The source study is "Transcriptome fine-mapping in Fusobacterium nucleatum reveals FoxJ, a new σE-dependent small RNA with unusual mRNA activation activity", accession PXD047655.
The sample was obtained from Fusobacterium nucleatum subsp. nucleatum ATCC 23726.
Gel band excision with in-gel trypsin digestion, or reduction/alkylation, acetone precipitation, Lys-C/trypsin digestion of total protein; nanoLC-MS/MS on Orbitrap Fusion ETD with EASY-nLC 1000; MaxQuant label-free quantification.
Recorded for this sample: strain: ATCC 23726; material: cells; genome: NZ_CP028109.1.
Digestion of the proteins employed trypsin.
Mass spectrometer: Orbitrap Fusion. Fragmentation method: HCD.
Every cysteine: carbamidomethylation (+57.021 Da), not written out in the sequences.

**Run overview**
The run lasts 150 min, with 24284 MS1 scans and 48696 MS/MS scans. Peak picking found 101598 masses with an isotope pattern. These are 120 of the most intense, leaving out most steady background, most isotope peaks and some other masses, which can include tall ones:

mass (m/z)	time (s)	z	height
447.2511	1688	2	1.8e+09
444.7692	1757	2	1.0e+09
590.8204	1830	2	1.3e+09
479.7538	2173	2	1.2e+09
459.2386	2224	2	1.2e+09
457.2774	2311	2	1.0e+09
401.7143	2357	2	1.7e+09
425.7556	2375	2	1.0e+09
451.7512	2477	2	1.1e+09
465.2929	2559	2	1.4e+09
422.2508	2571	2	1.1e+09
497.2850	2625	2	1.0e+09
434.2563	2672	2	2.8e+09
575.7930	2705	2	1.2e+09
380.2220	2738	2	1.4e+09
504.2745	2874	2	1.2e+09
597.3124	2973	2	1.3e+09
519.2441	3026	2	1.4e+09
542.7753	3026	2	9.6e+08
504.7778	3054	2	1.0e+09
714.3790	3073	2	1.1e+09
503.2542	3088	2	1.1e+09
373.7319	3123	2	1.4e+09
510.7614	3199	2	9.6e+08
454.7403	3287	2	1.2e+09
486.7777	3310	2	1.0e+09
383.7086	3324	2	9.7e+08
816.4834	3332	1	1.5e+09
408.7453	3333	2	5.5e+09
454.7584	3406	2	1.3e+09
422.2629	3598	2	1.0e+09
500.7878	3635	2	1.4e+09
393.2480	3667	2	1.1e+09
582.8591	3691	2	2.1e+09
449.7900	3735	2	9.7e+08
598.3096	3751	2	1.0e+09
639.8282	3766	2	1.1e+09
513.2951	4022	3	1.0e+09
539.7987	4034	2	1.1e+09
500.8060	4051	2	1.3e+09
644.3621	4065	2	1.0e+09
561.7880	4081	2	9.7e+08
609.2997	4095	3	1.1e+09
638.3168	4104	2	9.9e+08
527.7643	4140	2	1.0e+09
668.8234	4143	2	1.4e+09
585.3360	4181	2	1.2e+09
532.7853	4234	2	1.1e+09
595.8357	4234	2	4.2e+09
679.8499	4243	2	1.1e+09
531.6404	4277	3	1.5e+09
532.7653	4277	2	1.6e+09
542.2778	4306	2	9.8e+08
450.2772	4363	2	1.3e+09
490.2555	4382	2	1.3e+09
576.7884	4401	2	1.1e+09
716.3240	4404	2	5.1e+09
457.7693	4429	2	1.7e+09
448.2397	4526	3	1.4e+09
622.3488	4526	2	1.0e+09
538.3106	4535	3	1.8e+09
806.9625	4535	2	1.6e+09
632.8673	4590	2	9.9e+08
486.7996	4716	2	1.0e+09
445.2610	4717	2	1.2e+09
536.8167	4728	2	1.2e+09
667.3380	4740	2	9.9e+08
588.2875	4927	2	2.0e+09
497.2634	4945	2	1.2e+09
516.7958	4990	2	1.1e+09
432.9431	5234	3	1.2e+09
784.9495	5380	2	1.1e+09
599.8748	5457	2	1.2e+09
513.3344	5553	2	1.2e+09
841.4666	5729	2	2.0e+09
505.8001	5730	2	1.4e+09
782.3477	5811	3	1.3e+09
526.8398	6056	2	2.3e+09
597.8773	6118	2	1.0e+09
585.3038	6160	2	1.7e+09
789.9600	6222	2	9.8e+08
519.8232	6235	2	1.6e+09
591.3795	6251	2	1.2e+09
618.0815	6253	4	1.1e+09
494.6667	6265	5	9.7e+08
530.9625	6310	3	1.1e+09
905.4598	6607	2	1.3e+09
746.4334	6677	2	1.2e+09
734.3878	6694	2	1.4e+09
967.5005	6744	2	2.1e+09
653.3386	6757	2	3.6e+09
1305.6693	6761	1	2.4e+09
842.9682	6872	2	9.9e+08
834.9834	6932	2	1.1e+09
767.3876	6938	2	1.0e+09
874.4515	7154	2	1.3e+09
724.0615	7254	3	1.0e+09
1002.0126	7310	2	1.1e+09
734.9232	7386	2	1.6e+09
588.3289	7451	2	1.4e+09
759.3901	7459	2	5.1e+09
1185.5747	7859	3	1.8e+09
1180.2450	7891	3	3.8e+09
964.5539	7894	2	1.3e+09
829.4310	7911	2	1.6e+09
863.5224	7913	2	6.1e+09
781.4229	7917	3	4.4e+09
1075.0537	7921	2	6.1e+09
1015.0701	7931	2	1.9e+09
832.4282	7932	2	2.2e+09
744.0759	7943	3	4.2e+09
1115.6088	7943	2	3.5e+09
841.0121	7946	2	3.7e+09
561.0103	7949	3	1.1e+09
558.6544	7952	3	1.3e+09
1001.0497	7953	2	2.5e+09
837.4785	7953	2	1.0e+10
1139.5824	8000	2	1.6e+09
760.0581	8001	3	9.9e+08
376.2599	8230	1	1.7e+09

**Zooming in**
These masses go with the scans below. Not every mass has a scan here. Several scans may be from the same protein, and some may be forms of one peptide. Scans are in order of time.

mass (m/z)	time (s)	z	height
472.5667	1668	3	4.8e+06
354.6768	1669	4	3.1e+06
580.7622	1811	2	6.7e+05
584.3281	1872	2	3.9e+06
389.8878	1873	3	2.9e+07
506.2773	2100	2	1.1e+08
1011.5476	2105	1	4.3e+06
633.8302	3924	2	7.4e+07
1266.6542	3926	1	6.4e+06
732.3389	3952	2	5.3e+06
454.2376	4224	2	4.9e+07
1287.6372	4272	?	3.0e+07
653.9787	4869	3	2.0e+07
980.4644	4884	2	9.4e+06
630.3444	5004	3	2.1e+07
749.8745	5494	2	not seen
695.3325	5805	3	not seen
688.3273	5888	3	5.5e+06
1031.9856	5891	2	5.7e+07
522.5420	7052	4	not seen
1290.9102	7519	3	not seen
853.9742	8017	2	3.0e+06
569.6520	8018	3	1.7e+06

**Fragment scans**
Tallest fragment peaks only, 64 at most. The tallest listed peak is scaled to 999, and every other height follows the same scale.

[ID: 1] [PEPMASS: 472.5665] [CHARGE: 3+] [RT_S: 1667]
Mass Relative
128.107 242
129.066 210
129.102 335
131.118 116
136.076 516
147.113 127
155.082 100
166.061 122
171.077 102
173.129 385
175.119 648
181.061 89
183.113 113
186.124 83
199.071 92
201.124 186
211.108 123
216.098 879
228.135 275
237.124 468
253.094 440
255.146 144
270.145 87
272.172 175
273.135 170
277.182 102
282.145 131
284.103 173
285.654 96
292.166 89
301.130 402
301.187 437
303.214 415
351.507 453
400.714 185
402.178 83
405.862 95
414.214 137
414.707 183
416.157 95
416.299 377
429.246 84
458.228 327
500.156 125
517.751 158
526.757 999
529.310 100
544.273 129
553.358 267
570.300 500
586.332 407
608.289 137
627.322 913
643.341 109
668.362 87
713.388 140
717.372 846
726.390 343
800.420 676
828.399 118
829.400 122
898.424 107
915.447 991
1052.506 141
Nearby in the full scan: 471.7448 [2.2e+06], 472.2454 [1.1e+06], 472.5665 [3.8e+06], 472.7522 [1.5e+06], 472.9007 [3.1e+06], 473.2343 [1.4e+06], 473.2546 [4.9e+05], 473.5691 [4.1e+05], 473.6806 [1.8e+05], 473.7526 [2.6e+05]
First choice: VTYHDSCHLKR
How sure: 99%
Protein: Putative iron-sulfur cluster-binding protein (HMPREF0397_1653, D5REL8)
Peak annotations:
ion	m/z
immonium Y	136.076
a2	173.129
y1	175.119
b2-H2O	183.113
b2	201.124
y4++	277.182
y2	303.214
y8+++	351.507
y6++	400.714
internal-TYH	402.178
y9+++	405.862
internal-YHD	416.157
y3	416.299
y7++	458.228
internal-HDSC	500.156
y8-H2O++	517.751
y8++	526.757
y4	553.358
y9++	608.289
y5	713.388
y6	800.420
y7-NH3	898.424
y7	915.447
y8	1052.506

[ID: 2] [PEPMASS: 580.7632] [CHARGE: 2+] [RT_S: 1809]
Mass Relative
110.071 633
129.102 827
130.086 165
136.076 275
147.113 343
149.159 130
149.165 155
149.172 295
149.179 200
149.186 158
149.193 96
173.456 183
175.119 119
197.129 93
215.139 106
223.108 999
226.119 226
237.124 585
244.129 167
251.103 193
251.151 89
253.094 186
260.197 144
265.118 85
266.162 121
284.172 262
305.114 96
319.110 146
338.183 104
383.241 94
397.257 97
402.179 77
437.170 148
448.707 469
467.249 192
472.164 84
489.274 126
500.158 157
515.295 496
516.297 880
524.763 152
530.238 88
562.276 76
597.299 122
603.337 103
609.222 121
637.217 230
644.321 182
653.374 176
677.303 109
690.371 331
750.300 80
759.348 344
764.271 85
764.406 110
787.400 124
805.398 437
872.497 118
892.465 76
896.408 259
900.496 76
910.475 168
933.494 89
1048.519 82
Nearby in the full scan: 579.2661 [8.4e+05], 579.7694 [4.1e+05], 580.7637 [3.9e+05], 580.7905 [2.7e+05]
First choice: TYHDSCHLK
How sure: 99%
Protein: Putative iron-sulfur cluster-binding protein (HMPREF0397_1653, D5REL8)
Peak annotations:
ion	m/z
immonium H	110.071
y1-H2O	129.102
y1-NH3	130.086
immonium Y	136.076
y1	147.113
a2	237.124
y2	260.197
b2	265.118
y3	397.257
b3	402.179
y7++	448.707
internal-HDSC	500.158
y8++	530.238
y5	644.321
y6	759.348
b6	764.271
y7	896.408

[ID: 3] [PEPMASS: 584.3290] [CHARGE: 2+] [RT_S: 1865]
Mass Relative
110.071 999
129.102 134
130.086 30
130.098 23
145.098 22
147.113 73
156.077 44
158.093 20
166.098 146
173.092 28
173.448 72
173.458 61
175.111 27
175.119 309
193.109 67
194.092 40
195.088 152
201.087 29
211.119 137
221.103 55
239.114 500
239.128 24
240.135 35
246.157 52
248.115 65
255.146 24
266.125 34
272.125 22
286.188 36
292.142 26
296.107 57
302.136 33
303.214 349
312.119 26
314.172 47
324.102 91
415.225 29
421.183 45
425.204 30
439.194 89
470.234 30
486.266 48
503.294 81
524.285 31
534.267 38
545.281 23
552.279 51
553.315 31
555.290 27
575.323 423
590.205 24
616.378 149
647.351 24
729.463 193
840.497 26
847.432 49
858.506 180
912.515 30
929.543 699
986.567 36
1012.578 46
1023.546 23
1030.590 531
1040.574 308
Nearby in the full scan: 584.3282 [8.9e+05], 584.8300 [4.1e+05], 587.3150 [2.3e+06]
First choice: HTAEIIAEKR
How sure: 99%
Protein: Putative iron-sulfur cluster-binding protein (HMPREF0397_1653, D5REL8)
Peak annotations:
ion	m/z
immonium H	110.071
internal-TA-CO	145.098
y1-NH3	158.093
internal-TA	173.092
y1	175.119
internal-AE	201.087
a2	211.119
b2-H2O	221.103
b2	239.114
y2-NH3	286.188
b3-H2O	292.142
internal-TAE	302.136
y2	303.214
internal-AEI	314.172
b4-H2O	421.183
b4	439.194
y4-NH3	486.266
y4	503.294
a5	524.285
b5-H2O	534.267
b5	552.279
p-H2O++	575.323
y5	616.378
b6-H2O	647.351
y6	729.463
y7-H2O	840.497
b8-H2O	847.432
y7	858.506
y8-NH3	912.515
y8	929.543
y9-H2O	1012.578
y9	1030.590

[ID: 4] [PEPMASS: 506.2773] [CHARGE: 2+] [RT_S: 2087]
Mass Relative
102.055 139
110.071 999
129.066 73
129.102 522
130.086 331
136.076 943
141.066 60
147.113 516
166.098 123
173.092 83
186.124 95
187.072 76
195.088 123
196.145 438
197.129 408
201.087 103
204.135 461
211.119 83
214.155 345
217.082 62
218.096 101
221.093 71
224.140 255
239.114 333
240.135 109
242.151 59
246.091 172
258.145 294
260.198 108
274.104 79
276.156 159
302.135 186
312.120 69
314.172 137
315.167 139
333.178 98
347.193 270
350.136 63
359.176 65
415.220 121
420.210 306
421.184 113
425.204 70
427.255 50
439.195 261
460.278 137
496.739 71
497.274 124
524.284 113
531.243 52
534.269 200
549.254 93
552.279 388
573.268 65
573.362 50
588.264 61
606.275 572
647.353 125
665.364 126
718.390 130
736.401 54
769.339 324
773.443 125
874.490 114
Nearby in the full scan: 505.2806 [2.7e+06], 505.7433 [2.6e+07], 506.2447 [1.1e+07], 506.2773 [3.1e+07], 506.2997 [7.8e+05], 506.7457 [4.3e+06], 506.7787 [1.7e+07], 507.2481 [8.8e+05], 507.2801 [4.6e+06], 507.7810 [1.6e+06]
Against scan 3, this peptide measures about 156.10 Da lighter. Recurring here: that scan's b2, b4 and b5. Shifted by that mass: scan 3's y2 to 147.113 (y1 here), y4 to 347.193 (y3 here), y5 to 460.278 (y4 here), y6 to 573.362 (y5 here), y8 to 773.443 (y7 here).
First choice: HTAEIIAEK
How sure: 99%
Protein: Putative iron-sulfur cluster-binding protein (HMPREF0397_1653, D5REL8)
Peak annotations:
ion	m/z
immonium E	102.055
immonium H	110.071
y1-H2O	129.102
y1-NH3	130.086
y1	147.113
a2	211.119
b2	239.114
y2-H2O	258.145
y2	276.156
internal-TAE	302.135
internal-AEI	314.172
y3	347.193
internal-TAEI	415.220
b4-H2O	421.184
internal-AEII	427.255
b4	439.195
y4	460.278
p-H2O++	497.274
a5	524.284
b5-H2O	534.269
b5	552.279
y5	573.362
b6-H2O	647.353
b6	665.364
b7-H2O	718.390
b7	736.401
y7	773.443
y8	874.490

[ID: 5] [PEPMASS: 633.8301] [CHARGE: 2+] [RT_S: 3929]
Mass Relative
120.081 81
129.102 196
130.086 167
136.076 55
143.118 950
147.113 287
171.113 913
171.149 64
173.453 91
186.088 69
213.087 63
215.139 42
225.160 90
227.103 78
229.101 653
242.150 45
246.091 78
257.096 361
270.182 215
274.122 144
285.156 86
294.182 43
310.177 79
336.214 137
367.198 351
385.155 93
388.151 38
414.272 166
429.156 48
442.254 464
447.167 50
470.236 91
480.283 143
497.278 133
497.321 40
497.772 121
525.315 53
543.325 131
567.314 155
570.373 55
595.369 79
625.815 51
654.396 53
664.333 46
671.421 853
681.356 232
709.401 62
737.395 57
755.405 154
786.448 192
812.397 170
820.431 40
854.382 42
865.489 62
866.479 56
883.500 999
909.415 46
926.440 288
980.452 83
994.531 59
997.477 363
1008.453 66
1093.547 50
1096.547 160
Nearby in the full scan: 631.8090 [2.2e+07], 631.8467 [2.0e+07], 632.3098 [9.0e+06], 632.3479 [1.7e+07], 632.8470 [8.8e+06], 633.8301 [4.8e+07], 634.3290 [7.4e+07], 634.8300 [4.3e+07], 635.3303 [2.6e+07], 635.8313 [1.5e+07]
First choice: AVVANMNSIGYK
How sure: 99%
Protein: Putative iron-sulfur cluster-binding protein (HMPREF0397_1653, D5REL8)
Peak annotations:
ion	m/z
y1-H2O	129.102
y1-NH3	130.086
immonium Y	136.076
a2	143.118
y1	147.113
b2	171.113
internal-AN	186.088
internal-NM	246.091
b3	270.182
internal-VAN	285.156
y2	310.177
y3	367.198
internal-NMNS	447.167
y4	480.283
y5	567.314
y6-NH3	664.333
y6	681.356
y7	812.397
y8-NH3	909.415
y8	926.440
y9-NH3	980.452
y9	997.477
y10	1096.547

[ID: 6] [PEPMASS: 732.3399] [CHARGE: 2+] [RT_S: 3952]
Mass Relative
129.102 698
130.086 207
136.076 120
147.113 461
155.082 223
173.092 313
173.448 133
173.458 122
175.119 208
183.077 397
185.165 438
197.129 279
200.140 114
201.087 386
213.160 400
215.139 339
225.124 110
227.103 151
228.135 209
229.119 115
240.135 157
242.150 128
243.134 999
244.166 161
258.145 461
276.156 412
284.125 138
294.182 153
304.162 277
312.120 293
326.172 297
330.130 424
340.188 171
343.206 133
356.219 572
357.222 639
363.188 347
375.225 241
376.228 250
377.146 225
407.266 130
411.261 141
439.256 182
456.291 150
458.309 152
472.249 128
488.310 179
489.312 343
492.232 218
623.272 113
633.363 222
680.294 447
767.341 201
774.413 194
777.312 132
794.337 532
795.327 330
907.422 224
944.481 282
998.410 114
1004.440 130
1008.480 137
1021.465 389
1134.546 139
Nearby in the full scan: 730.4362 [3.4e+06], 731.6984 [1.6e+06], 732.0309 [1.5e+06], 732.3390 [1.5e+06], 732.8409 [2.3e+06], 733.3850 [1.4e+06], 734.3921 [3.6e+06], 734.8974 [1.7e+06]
First choice: EAEININGMESEK
How sure: 99%
Protein: Putative iron-sulfur cluster-binding protein (HMPREF0397_1653, D5REL8)
Peak annotations:
ion	m/z
y1-H2O	129.102
y1-NH3	130.086
y1	147.113
a2	173.092
b2-H2O	183.077
b2	201.087
y2-H2O	258.145
y2	276.156
b3-H2O	312.120
b3	330.130
y3	363.188
y4	492.232
y5	623.272
y6	680.294
y7-NH3	777.312
y7	794.337
y8	907.422
y9-NH3	1004.440
y9	1021.465
y10	1134.546

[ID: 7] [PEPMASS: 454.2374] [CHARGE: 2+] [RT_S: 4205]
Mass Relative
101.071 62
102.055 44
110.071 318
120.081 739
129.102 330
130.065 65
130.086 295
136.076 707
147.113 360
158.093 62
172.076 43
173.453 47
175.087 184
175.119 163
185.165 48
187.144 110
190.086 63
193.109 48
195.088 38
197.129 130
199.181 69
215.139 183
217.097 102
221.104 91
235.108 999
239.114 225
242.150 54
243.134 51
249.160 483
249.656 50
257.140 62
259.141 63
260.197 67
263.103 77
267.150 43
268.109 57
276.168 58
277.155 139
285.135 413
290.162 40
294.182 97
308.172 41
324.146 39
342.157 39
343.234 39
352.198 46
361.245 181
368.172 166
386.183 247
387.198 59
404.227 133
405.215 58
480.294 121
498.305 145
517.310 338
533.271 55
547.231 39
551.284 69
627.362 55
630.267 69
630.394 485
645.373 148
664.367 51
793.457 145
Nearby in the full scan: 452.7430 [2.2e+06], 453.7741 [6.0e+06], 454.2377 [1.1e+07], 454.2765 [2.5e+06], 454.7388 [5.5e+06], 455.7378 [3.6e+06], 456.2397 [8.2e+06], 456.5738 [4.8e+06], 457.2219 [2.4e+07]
First choice: DFFHTIK
How sure: 99%
Protein: Putative iron-sulfur cluster-binding protein (HMPREF0397_1653, D5REL8)
Peak annotations:
ion	m/z
immonium H	110.071
immonium F	120.081
y1-H2O	129.102
y1-NH3	130.086
y1	147.113
a2	235.108
y4++	249.656
y2	260.197
b2	263.103
y3-H2O	343.234
internal-HTI	352.198
y3	361.245
internal-FHT-H2O	368.172
internal-FHT	386.183
y4-H2O	480.294
y4	498.305
b4	547.231
y5-H2O	627.362
b5-H2O	630.267
y5	645.373

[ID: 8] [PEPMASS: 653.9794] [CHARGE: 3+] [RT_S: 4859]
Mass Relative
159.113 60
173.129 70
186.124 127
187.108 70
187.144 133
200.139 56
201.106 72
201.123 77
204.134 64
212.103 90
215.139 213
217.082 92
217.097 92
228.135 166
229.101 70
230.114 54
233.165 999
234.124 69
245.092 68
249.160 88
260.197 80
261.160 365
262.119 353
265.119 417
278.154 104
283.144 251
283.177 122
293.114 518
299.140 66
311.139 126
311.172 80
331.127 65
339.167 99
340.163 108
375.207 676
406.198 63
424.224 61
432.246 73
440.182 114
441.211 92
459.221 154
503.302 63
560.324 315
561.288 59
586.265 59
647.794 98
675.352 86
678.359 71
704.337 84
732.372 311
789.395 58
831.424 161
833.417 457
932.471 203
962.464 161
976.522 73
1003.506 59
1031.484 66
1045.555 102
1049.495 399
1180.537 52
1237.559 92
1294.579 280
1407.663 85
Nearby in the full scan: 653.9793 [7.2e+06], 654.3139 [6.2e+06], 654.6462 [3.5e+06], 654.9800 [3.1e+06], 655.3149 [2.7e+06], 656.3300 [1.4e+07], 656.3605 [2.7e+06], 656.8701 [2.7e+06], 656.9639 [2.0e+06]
First choice: LFYELGGMSETGDGKPMK
How sure: 99%
Protein: Putative iron-sulfur cluster-binding protein (HMPREF0397_1653, D5REL8)
Peak annotations:
ion	m/z
internal-GK	186.124
internal-PM-CO	201.106
internal-SE	217.082
internal-LGG	228.135
internal-PM	229.101
a2	233.165
b2	261.160
internal-YE-CO	265.119
y2	278.154
internal-FY-CO	283.144
internal-GKP	283.177
internal-YE	293.114
internal-FY	311.139
internal-TGDG	331.127
y3	375.207
internal-YEL	406.198
b3	424.224
internal-FYE	440.182
y4	503.302
y5	560.324
y13++	647.794
y6	675.352
y14++	704.337
y7	732.372
y8	833.417
y9	962.464
y10-H2O	1031.484
y10	1049.495
y11	1180.537
y12	1237.559
y13	1294.579
y14	1407.663

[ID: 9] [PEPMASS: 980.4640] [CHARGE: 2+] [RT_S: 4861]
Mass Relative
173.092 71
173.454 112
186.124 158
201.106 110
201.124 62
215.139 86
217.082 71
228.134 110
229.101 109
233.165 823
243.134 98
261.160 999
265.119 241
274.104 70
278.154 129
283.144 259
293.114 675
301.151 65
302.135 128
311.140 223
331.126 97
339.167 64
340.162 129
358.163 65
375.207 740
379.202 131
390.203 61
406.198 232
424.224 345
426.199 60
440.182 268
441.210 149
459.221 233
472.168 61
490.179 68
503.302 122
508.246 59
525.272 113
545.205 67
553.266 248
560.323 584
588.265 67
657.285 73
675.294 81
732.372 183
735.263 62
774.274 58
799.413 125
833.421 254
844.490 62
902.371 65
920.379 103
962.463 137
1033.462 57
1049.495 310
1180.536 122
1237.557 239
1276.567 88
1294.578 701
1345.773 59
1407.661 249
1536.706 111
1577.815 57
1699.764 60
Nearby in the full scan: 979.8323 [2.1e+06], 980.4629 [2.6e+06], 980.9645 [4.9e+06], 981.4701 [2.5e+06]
Same neutral mass as scan 8, at another charge and at about the same time. Shared peaks include scan 8's y7, y8, y9, y10, y11, y12, y13 and y14.
First choice: LFYELGGMSETGDGKPMK
How sure: 99%
Protein: Putative iron-sulfur cluster-binding protein (HMPREF0397_1653, D5REL8)
Peak annotations:
ion	m/z
internal-GK	186.124
internal-PM-CO	201.106
internal-EL-CO	215.139
internal-SE	217.082
internal-LGG	228.134
internal-PM	229.101
a2	233.165
internal-EL	243.134
b2	261.160
internal-YE-CO	265.119
internal-TGD	274.104
y2	278.154
internal-FY-CO	283.144
internal-YE	293.114
internal-DGK	301.151
internal-FY	311.140
internal-TGDG	331.126
y3	375.207
internal-YEL	406.198
b3	424.224
internal-FYE	440.182
y4	503.302
a4	525.272
b4	553.266
y5	560.323
y7	732.372
y8	833.421
y9	962.463
y10	1049.495
y11	1180.536
y12	1237.557
y13-H2O	1276.567
y13	1294.578
y14	1407.661
y15	1536.706
y16	1699.764

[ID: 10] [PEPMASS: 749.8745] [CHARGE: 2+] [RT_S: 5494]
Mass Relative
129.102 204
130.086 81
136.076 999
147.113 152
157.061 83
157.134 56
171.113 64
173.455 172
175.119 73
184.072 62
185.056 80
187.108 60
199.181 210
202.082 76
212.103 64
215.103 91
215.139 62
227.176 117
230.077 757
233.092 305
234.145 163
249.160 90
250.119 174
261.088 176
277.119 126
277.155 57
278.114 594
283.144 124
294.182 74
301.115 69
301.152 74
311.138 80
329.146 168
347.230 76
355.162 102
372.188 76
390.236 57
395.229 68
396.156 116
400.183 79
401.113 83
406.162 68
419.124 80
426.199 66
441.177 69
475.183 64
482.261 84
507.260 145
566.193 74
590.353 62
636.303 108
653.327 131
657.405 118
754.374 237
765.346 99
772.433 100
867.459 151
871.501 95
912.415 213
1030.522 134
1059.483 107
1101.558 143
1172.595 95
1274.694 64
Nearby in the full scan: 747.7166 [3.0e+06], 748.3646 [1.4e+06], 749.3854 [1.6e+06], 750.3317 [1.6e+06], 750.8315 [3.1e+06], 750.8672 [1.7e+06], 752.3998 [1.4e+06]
First choice: no peptide assigned
A peptide near this m/z would explain some peaks: YNYFFEECISK/2 at m/z 750.33, with y1 147.113, y2 234.145, b2 278.114, y3 347.230, b3 441.177, y4 507.260, y5 636.303, y6 765.346, y7 912.415, y8 1059.483

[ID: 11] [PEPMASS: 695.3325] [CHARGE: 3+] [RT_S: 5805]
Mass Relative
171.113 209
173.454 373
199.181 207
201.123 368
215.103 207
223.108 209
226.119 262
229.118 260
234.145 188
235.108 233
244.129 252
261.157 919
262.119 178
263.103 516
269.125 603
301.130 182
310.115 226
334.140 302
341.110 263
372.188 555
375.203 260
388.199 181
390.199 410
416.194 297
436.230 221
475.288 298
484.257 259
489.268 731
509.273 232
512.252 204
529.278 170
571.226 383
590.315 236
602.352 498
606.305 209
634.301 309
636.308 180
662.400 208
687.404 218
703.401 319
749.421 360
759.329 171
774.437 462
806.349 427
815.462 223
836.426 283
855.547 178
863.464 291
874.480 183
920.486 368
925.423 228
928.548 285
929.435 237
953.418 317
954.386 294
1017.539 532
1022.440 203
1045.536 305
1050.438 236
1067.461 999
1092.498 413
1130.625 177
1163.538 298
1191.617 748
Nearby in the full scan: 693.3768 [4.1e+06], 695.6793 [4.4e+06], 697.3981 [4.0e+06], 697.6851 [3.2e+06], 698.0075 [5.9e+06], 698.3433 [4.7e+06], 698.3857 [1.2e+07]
First choice: LGYYHGDFNPGNFLVENK
How sure: 99%
Protein: Lipopolysaccharide biosynthesis protein (FN1240, Q8RE78)
Peak annotations:
ion	m/z
b2	171.113
y2-NH3	244.129
y2	261.157
internal-NPG	269.125
internal-HGD	310.115
y3-H2O	372.188
internal-NFL	375.203
y3	390.199
internal-FNPG	416.194
y4	489.268
y9++	509.273
internal-PGNFL	529.278
y5	602.352
a5	606.305
b5	634.301
y6	749.421
b7	806.349
y7	863.464
y8	920.486
a8	925.423
b8	953.418
y9	1017.539
b9-NH3	1050.438
b9	1067.461

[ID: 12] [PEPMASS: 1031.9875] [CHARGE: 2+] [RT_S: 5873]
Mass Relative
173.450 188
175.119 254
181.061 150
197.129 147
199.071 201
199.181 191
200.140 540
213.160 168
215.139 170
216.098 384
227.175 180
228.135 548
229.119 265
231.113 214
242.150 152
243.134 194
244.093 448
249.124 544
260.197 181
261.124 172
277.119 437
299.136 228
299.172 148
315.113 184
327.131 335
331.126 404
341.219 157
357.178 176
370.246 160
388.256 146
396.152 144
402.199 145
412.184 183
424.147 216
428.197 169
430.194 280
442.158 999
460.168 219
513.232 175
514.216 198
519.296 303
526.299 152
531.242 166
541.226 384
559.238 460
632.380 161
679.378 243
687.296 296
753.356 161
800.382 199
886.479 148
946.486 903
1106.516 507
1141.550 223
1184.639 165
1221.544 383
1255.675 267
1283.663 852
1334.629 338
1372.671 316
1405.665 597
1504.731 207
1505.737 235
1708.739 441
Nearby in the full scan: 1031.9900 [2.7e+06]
First choice: ESGADVVALDCPGCLMQIK
How sure: 99%
Protein: Putative iron-sulfur cluster-binding protein (HMPREF0397_1653, D5REL8)
Peak annotations:
ion	m/z
b2-H2O	199.071
internal-SGA	216.098
internal-GAD	244.093
y2	260.197
internal-CPG	315.113
b4-H2O	327.131
internal-SGAD	331.126
y3-H2O	370.246
y3	388.256
internal-PGCL	428.197
b5-H2O	442.158
b5	460.168
y4	519.296
a6	531.242
b6-H2O	541.226
b6	559.238
y5	632.380
internal-PGCLMQ	687.296
y8	946.486
y9	1106.516
y10	1221.544
y11	1334.629
y12	1405.665
y13	1504.731
y13 isotope	1505.737

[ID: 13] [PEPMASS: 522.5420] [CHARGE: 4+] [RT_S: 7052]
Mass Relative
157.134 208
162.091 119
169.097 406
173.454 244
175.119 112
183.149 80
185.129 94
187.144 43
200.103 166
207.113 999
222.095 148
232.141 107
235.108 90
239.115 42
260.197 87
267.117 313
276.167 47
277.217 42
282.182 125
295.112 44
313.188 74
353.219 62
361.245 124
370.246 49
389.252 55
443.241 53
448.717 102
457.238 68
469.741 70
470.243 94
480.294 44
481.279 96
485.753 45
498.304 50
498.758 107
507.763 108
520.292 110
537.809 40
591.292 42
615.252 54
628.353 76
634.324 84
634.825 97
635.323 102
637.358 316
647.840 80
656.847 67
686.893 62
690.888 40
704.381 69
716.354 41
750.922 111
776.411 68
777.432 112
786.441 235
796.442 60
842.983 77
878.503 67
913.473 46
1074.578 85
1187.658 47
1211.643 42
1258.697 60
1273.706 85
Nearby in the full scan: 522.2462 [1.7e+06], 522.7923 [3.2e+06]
Relative to scan 7, the neutral mass is about 1179.68 Da heavier. Shared peaks include scan 7's y2, y3 and y4.
First choice: SFPAIAQVPLRDFFHTIK
How sure: 99%
Protein: Putative iron-sulfur cluster-binding protein (HMPREF0397_1653, D5REL8)
Peak annotations:
ion	m/z
a2	207.113
b2	235.108
y2	260.197
internal-PAI	282.182
internal-IAQ	313.188
internal-PAIA	353.219
y3	361.245
y4-H2O	480.294
y4-NH3	481.279
y4	498.304
y5-NH3	628.353
y10++	637.358
y11++	686.893
y12++	750.922
internal-PLRDFF	776.411
y13-H2O++	777.432
y13++	786.441
b8-H2O	796.442
y14++	842.983
y15++	878.503
y10	1273.706

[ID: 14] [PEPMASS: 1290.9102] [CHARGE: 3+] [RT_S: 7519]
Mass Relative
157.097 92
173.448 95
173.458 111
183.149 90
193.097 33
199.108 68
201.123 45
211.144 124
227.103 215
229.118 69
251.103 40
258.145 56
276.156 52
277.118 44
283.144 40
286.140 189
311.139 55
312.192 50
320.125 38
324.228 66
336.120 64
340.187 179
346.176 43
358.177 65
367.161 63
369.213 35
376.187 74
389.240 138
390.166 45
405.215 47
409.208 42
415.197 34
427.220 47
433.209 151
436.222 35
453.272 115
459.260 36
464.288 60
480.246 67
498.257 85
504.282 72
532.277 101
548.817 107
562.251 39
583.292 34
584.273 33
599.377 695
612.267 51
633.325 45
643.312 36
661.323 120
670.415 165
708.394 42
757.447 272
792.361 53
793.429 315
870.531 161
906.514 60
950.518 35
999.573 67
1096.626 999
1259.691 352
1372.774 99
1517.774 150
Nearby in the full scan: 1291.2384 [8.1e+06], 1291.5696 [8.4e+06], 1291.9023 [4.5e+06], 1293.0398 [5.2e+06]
First choice: GVEFVEMNDCDNCCGFGGSYSLLYPEISAPILEK
How sure: 90%
Protein: Putative iron-sulfur cluster-binding protein (HMPREF0397_1653, D5REL8)
Peak annotations:
ion	m/z
b2	157.097
internal-PI-CO	183.149
internal-PE-CO	199.108
internal-SL	201.123
internal-PI	211.144
internal-PE	227.103
internal-VE	229.118
internal-SY	251.103
a3	258.145
y2	276.156
internal-EF	277.118
b3	286.140
internal-PIL	324.228
internal-PEI	340.187
internal-VEF-H2O	358.177
internal-ISAP	369.213
internal-VEF	376.187
y3	389.240
internal-YPE	390.166
a4	405.215
b4-H2O	415.197
internal-PEIS	427.220
b4	433.209
internal-PILE	453.272
internal-PEISA	498.257
a5	504.282
b5	532.277
y10++	548.817
y5	599.377
a6	633.325
b6-H2O	643.312
b6	661.323
y6	670.415
y7	757.447
b7	792.361
y8	870.531
y9	999.573
y10	1096.626
y11	1259.691
y12	1372.774

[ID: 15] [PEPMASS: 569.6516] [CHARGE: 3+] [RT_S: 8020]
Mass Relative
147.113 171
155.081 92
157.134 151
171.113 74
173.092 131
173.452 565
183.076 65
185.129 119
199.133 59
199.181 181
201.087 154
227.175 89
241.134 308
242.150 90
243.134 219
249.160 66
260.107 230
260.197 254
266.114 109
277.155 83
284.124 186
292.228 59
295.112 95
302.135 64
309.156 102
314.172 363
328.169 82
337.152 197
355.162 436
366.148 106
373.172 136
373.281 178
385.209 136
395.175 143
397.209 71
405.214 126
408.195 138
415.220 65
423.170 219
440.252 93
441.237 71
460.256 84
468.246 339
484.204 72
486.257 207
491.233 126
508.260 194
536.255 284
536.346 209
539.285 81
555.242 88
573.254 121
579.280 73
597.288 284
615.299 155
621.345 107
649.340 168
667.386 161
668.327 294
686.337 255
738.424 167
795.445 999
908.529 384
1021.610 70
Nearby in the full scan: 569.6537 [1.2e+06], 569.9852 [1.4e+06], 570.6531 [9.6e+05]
First choice: EATALEAIIGAMYLLK
How sure: 99%
Protein: Mini-ribonuclease 3-like protein (mrnCL, Q8RIL0)
Peak annotations:
ion	m/z
y1	147.113
internal-AL-CO	157.134
internal-IG	171.113
a2	173.092
b2-H2O	183.076
internal-AL	185.129
internal-II-CO	199.181
b2	201.087
internal-II	227.175
internal-IGA	242.150
internal-LE	243.134
internal-YL-CO	249.160
internal-GAM	260.107
y2	260.197
internal-YL	277.155
b3-H2O	284.124
internal-MY	295.112
b3	302.135
internal-ALE	314.172
b4-H2O	355.162
internal-AMY	366.148
b4	373.172
y3	373.281
internal-ALEA	385.209
internal-MYL	408.195
internal-TALE	415.220
internal-GAMY	423.170
b5-H2O	468.246
b5	486.257
y4	536.346
b6-H2O	597.288
b6	615.299
y5	667.386
b7-H2O	668.327
b7	686.337
y6	738.424
y7	795.445
y8	908.529
y9	1021.610

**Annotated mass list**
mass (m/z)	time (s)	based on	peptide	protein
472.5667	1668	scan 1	VTYHDSCHLKR	Putative iron-sulfur cluster-binding protein (D5REL8)
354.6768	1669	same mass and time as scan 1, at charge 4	VTYHDSCHLKR	Putative iron-sulfur cluster-binding protein (D5REL8)
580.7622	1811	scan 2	TYHDSCHLK	Putative iron-sulfur cluster-binding protein (D5REL8)
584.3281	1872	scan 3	HTAEIIAEKR	Putative iron-sulfur cluster-binding protein (D5REL8)
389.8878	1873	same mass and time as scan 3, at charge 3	HTAEIIAEKR	Putative iron-sulfur cluster-binding protein (D5REL8)
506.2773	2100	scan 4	HTAEIIAEK	Putative iron-sulfur cluster-binding protein (D5REL8)
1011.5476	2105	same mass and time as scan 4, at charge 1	HTAEIIAEK	Putative iron-sulfur cluster-binding protein (D5REL8)
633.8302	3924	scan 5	AVVANMNSIGYK	Putative iron-sulfur cluster-binding protein (D5REL8)
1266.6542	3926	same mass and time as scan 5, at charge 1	AVVANMNSIGYK	Putative iron-sulfur cluster-binding protein (D5REL8)
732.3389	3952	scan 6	EAEININGMESEK	Putative iron-sulfur cluster-binding protein (D5REL8)
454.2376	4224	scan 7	DFFHTIK	Putative iron-sulfur cluster-binding protein (D5REL8)
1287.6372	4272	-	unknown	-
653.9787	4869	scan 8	LFYELGGMSETGDGKPMK	Putative iron-sulfur cluster-binding protein (D5REL8)
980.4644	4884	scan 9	LFYELGGMSETGDGKPMK	Putative iron-sulfur cluster-binding protein (D5REL8)
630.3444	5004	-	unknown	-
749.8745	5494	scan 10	unknown	-
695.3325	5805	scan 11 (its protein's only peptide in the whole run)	LGYYHGDFNPGNFLVENK	Lipopolysaccharide biosynthesis protein (Q8RE78) (rests on one peptide)
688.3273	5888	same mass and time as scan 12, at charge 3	ESGADVVALDCPGCLMQIK	Putative iron-sulfur cluster-binding protein (D5REL8)
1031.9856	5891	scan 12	ESGADVVALDCPGCLMQIK	Putative iron-sulfur cluster-binding protein (D5REL8)
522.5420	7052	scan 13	SFPAIAQVPLRDFFHTIK	Putative iron-sulfur cluster-binding protein (D5REL8)
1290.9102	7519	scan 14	GVEFVEMNDCDNCCGFGGSYSLLYPEISAPILEK	Putative iron-sulfur cluster-binding protein (D5REL8)
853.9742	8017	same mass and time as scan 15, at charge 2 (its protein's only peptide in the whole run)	EATALEAIIGAMYLLK	mrnCL (rests on one peptide)
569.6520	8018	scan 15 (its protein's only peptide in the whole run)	EATALEAIIGAMYLLK	mrnCL (rests on one peptide)

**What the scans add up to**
- Scans 1, 2, 3, 4, 5, 6, 7, 8, 9, 12, 13 and 14: 11 peptides of Putative iron-sulfur cluster-binding protein (HMPREF0397_1653, D5REL8). These scans cover residues 450-467, 495-506, 532-544, 589-617, 634-667, 674-692 and 707-716 of its 719 residues.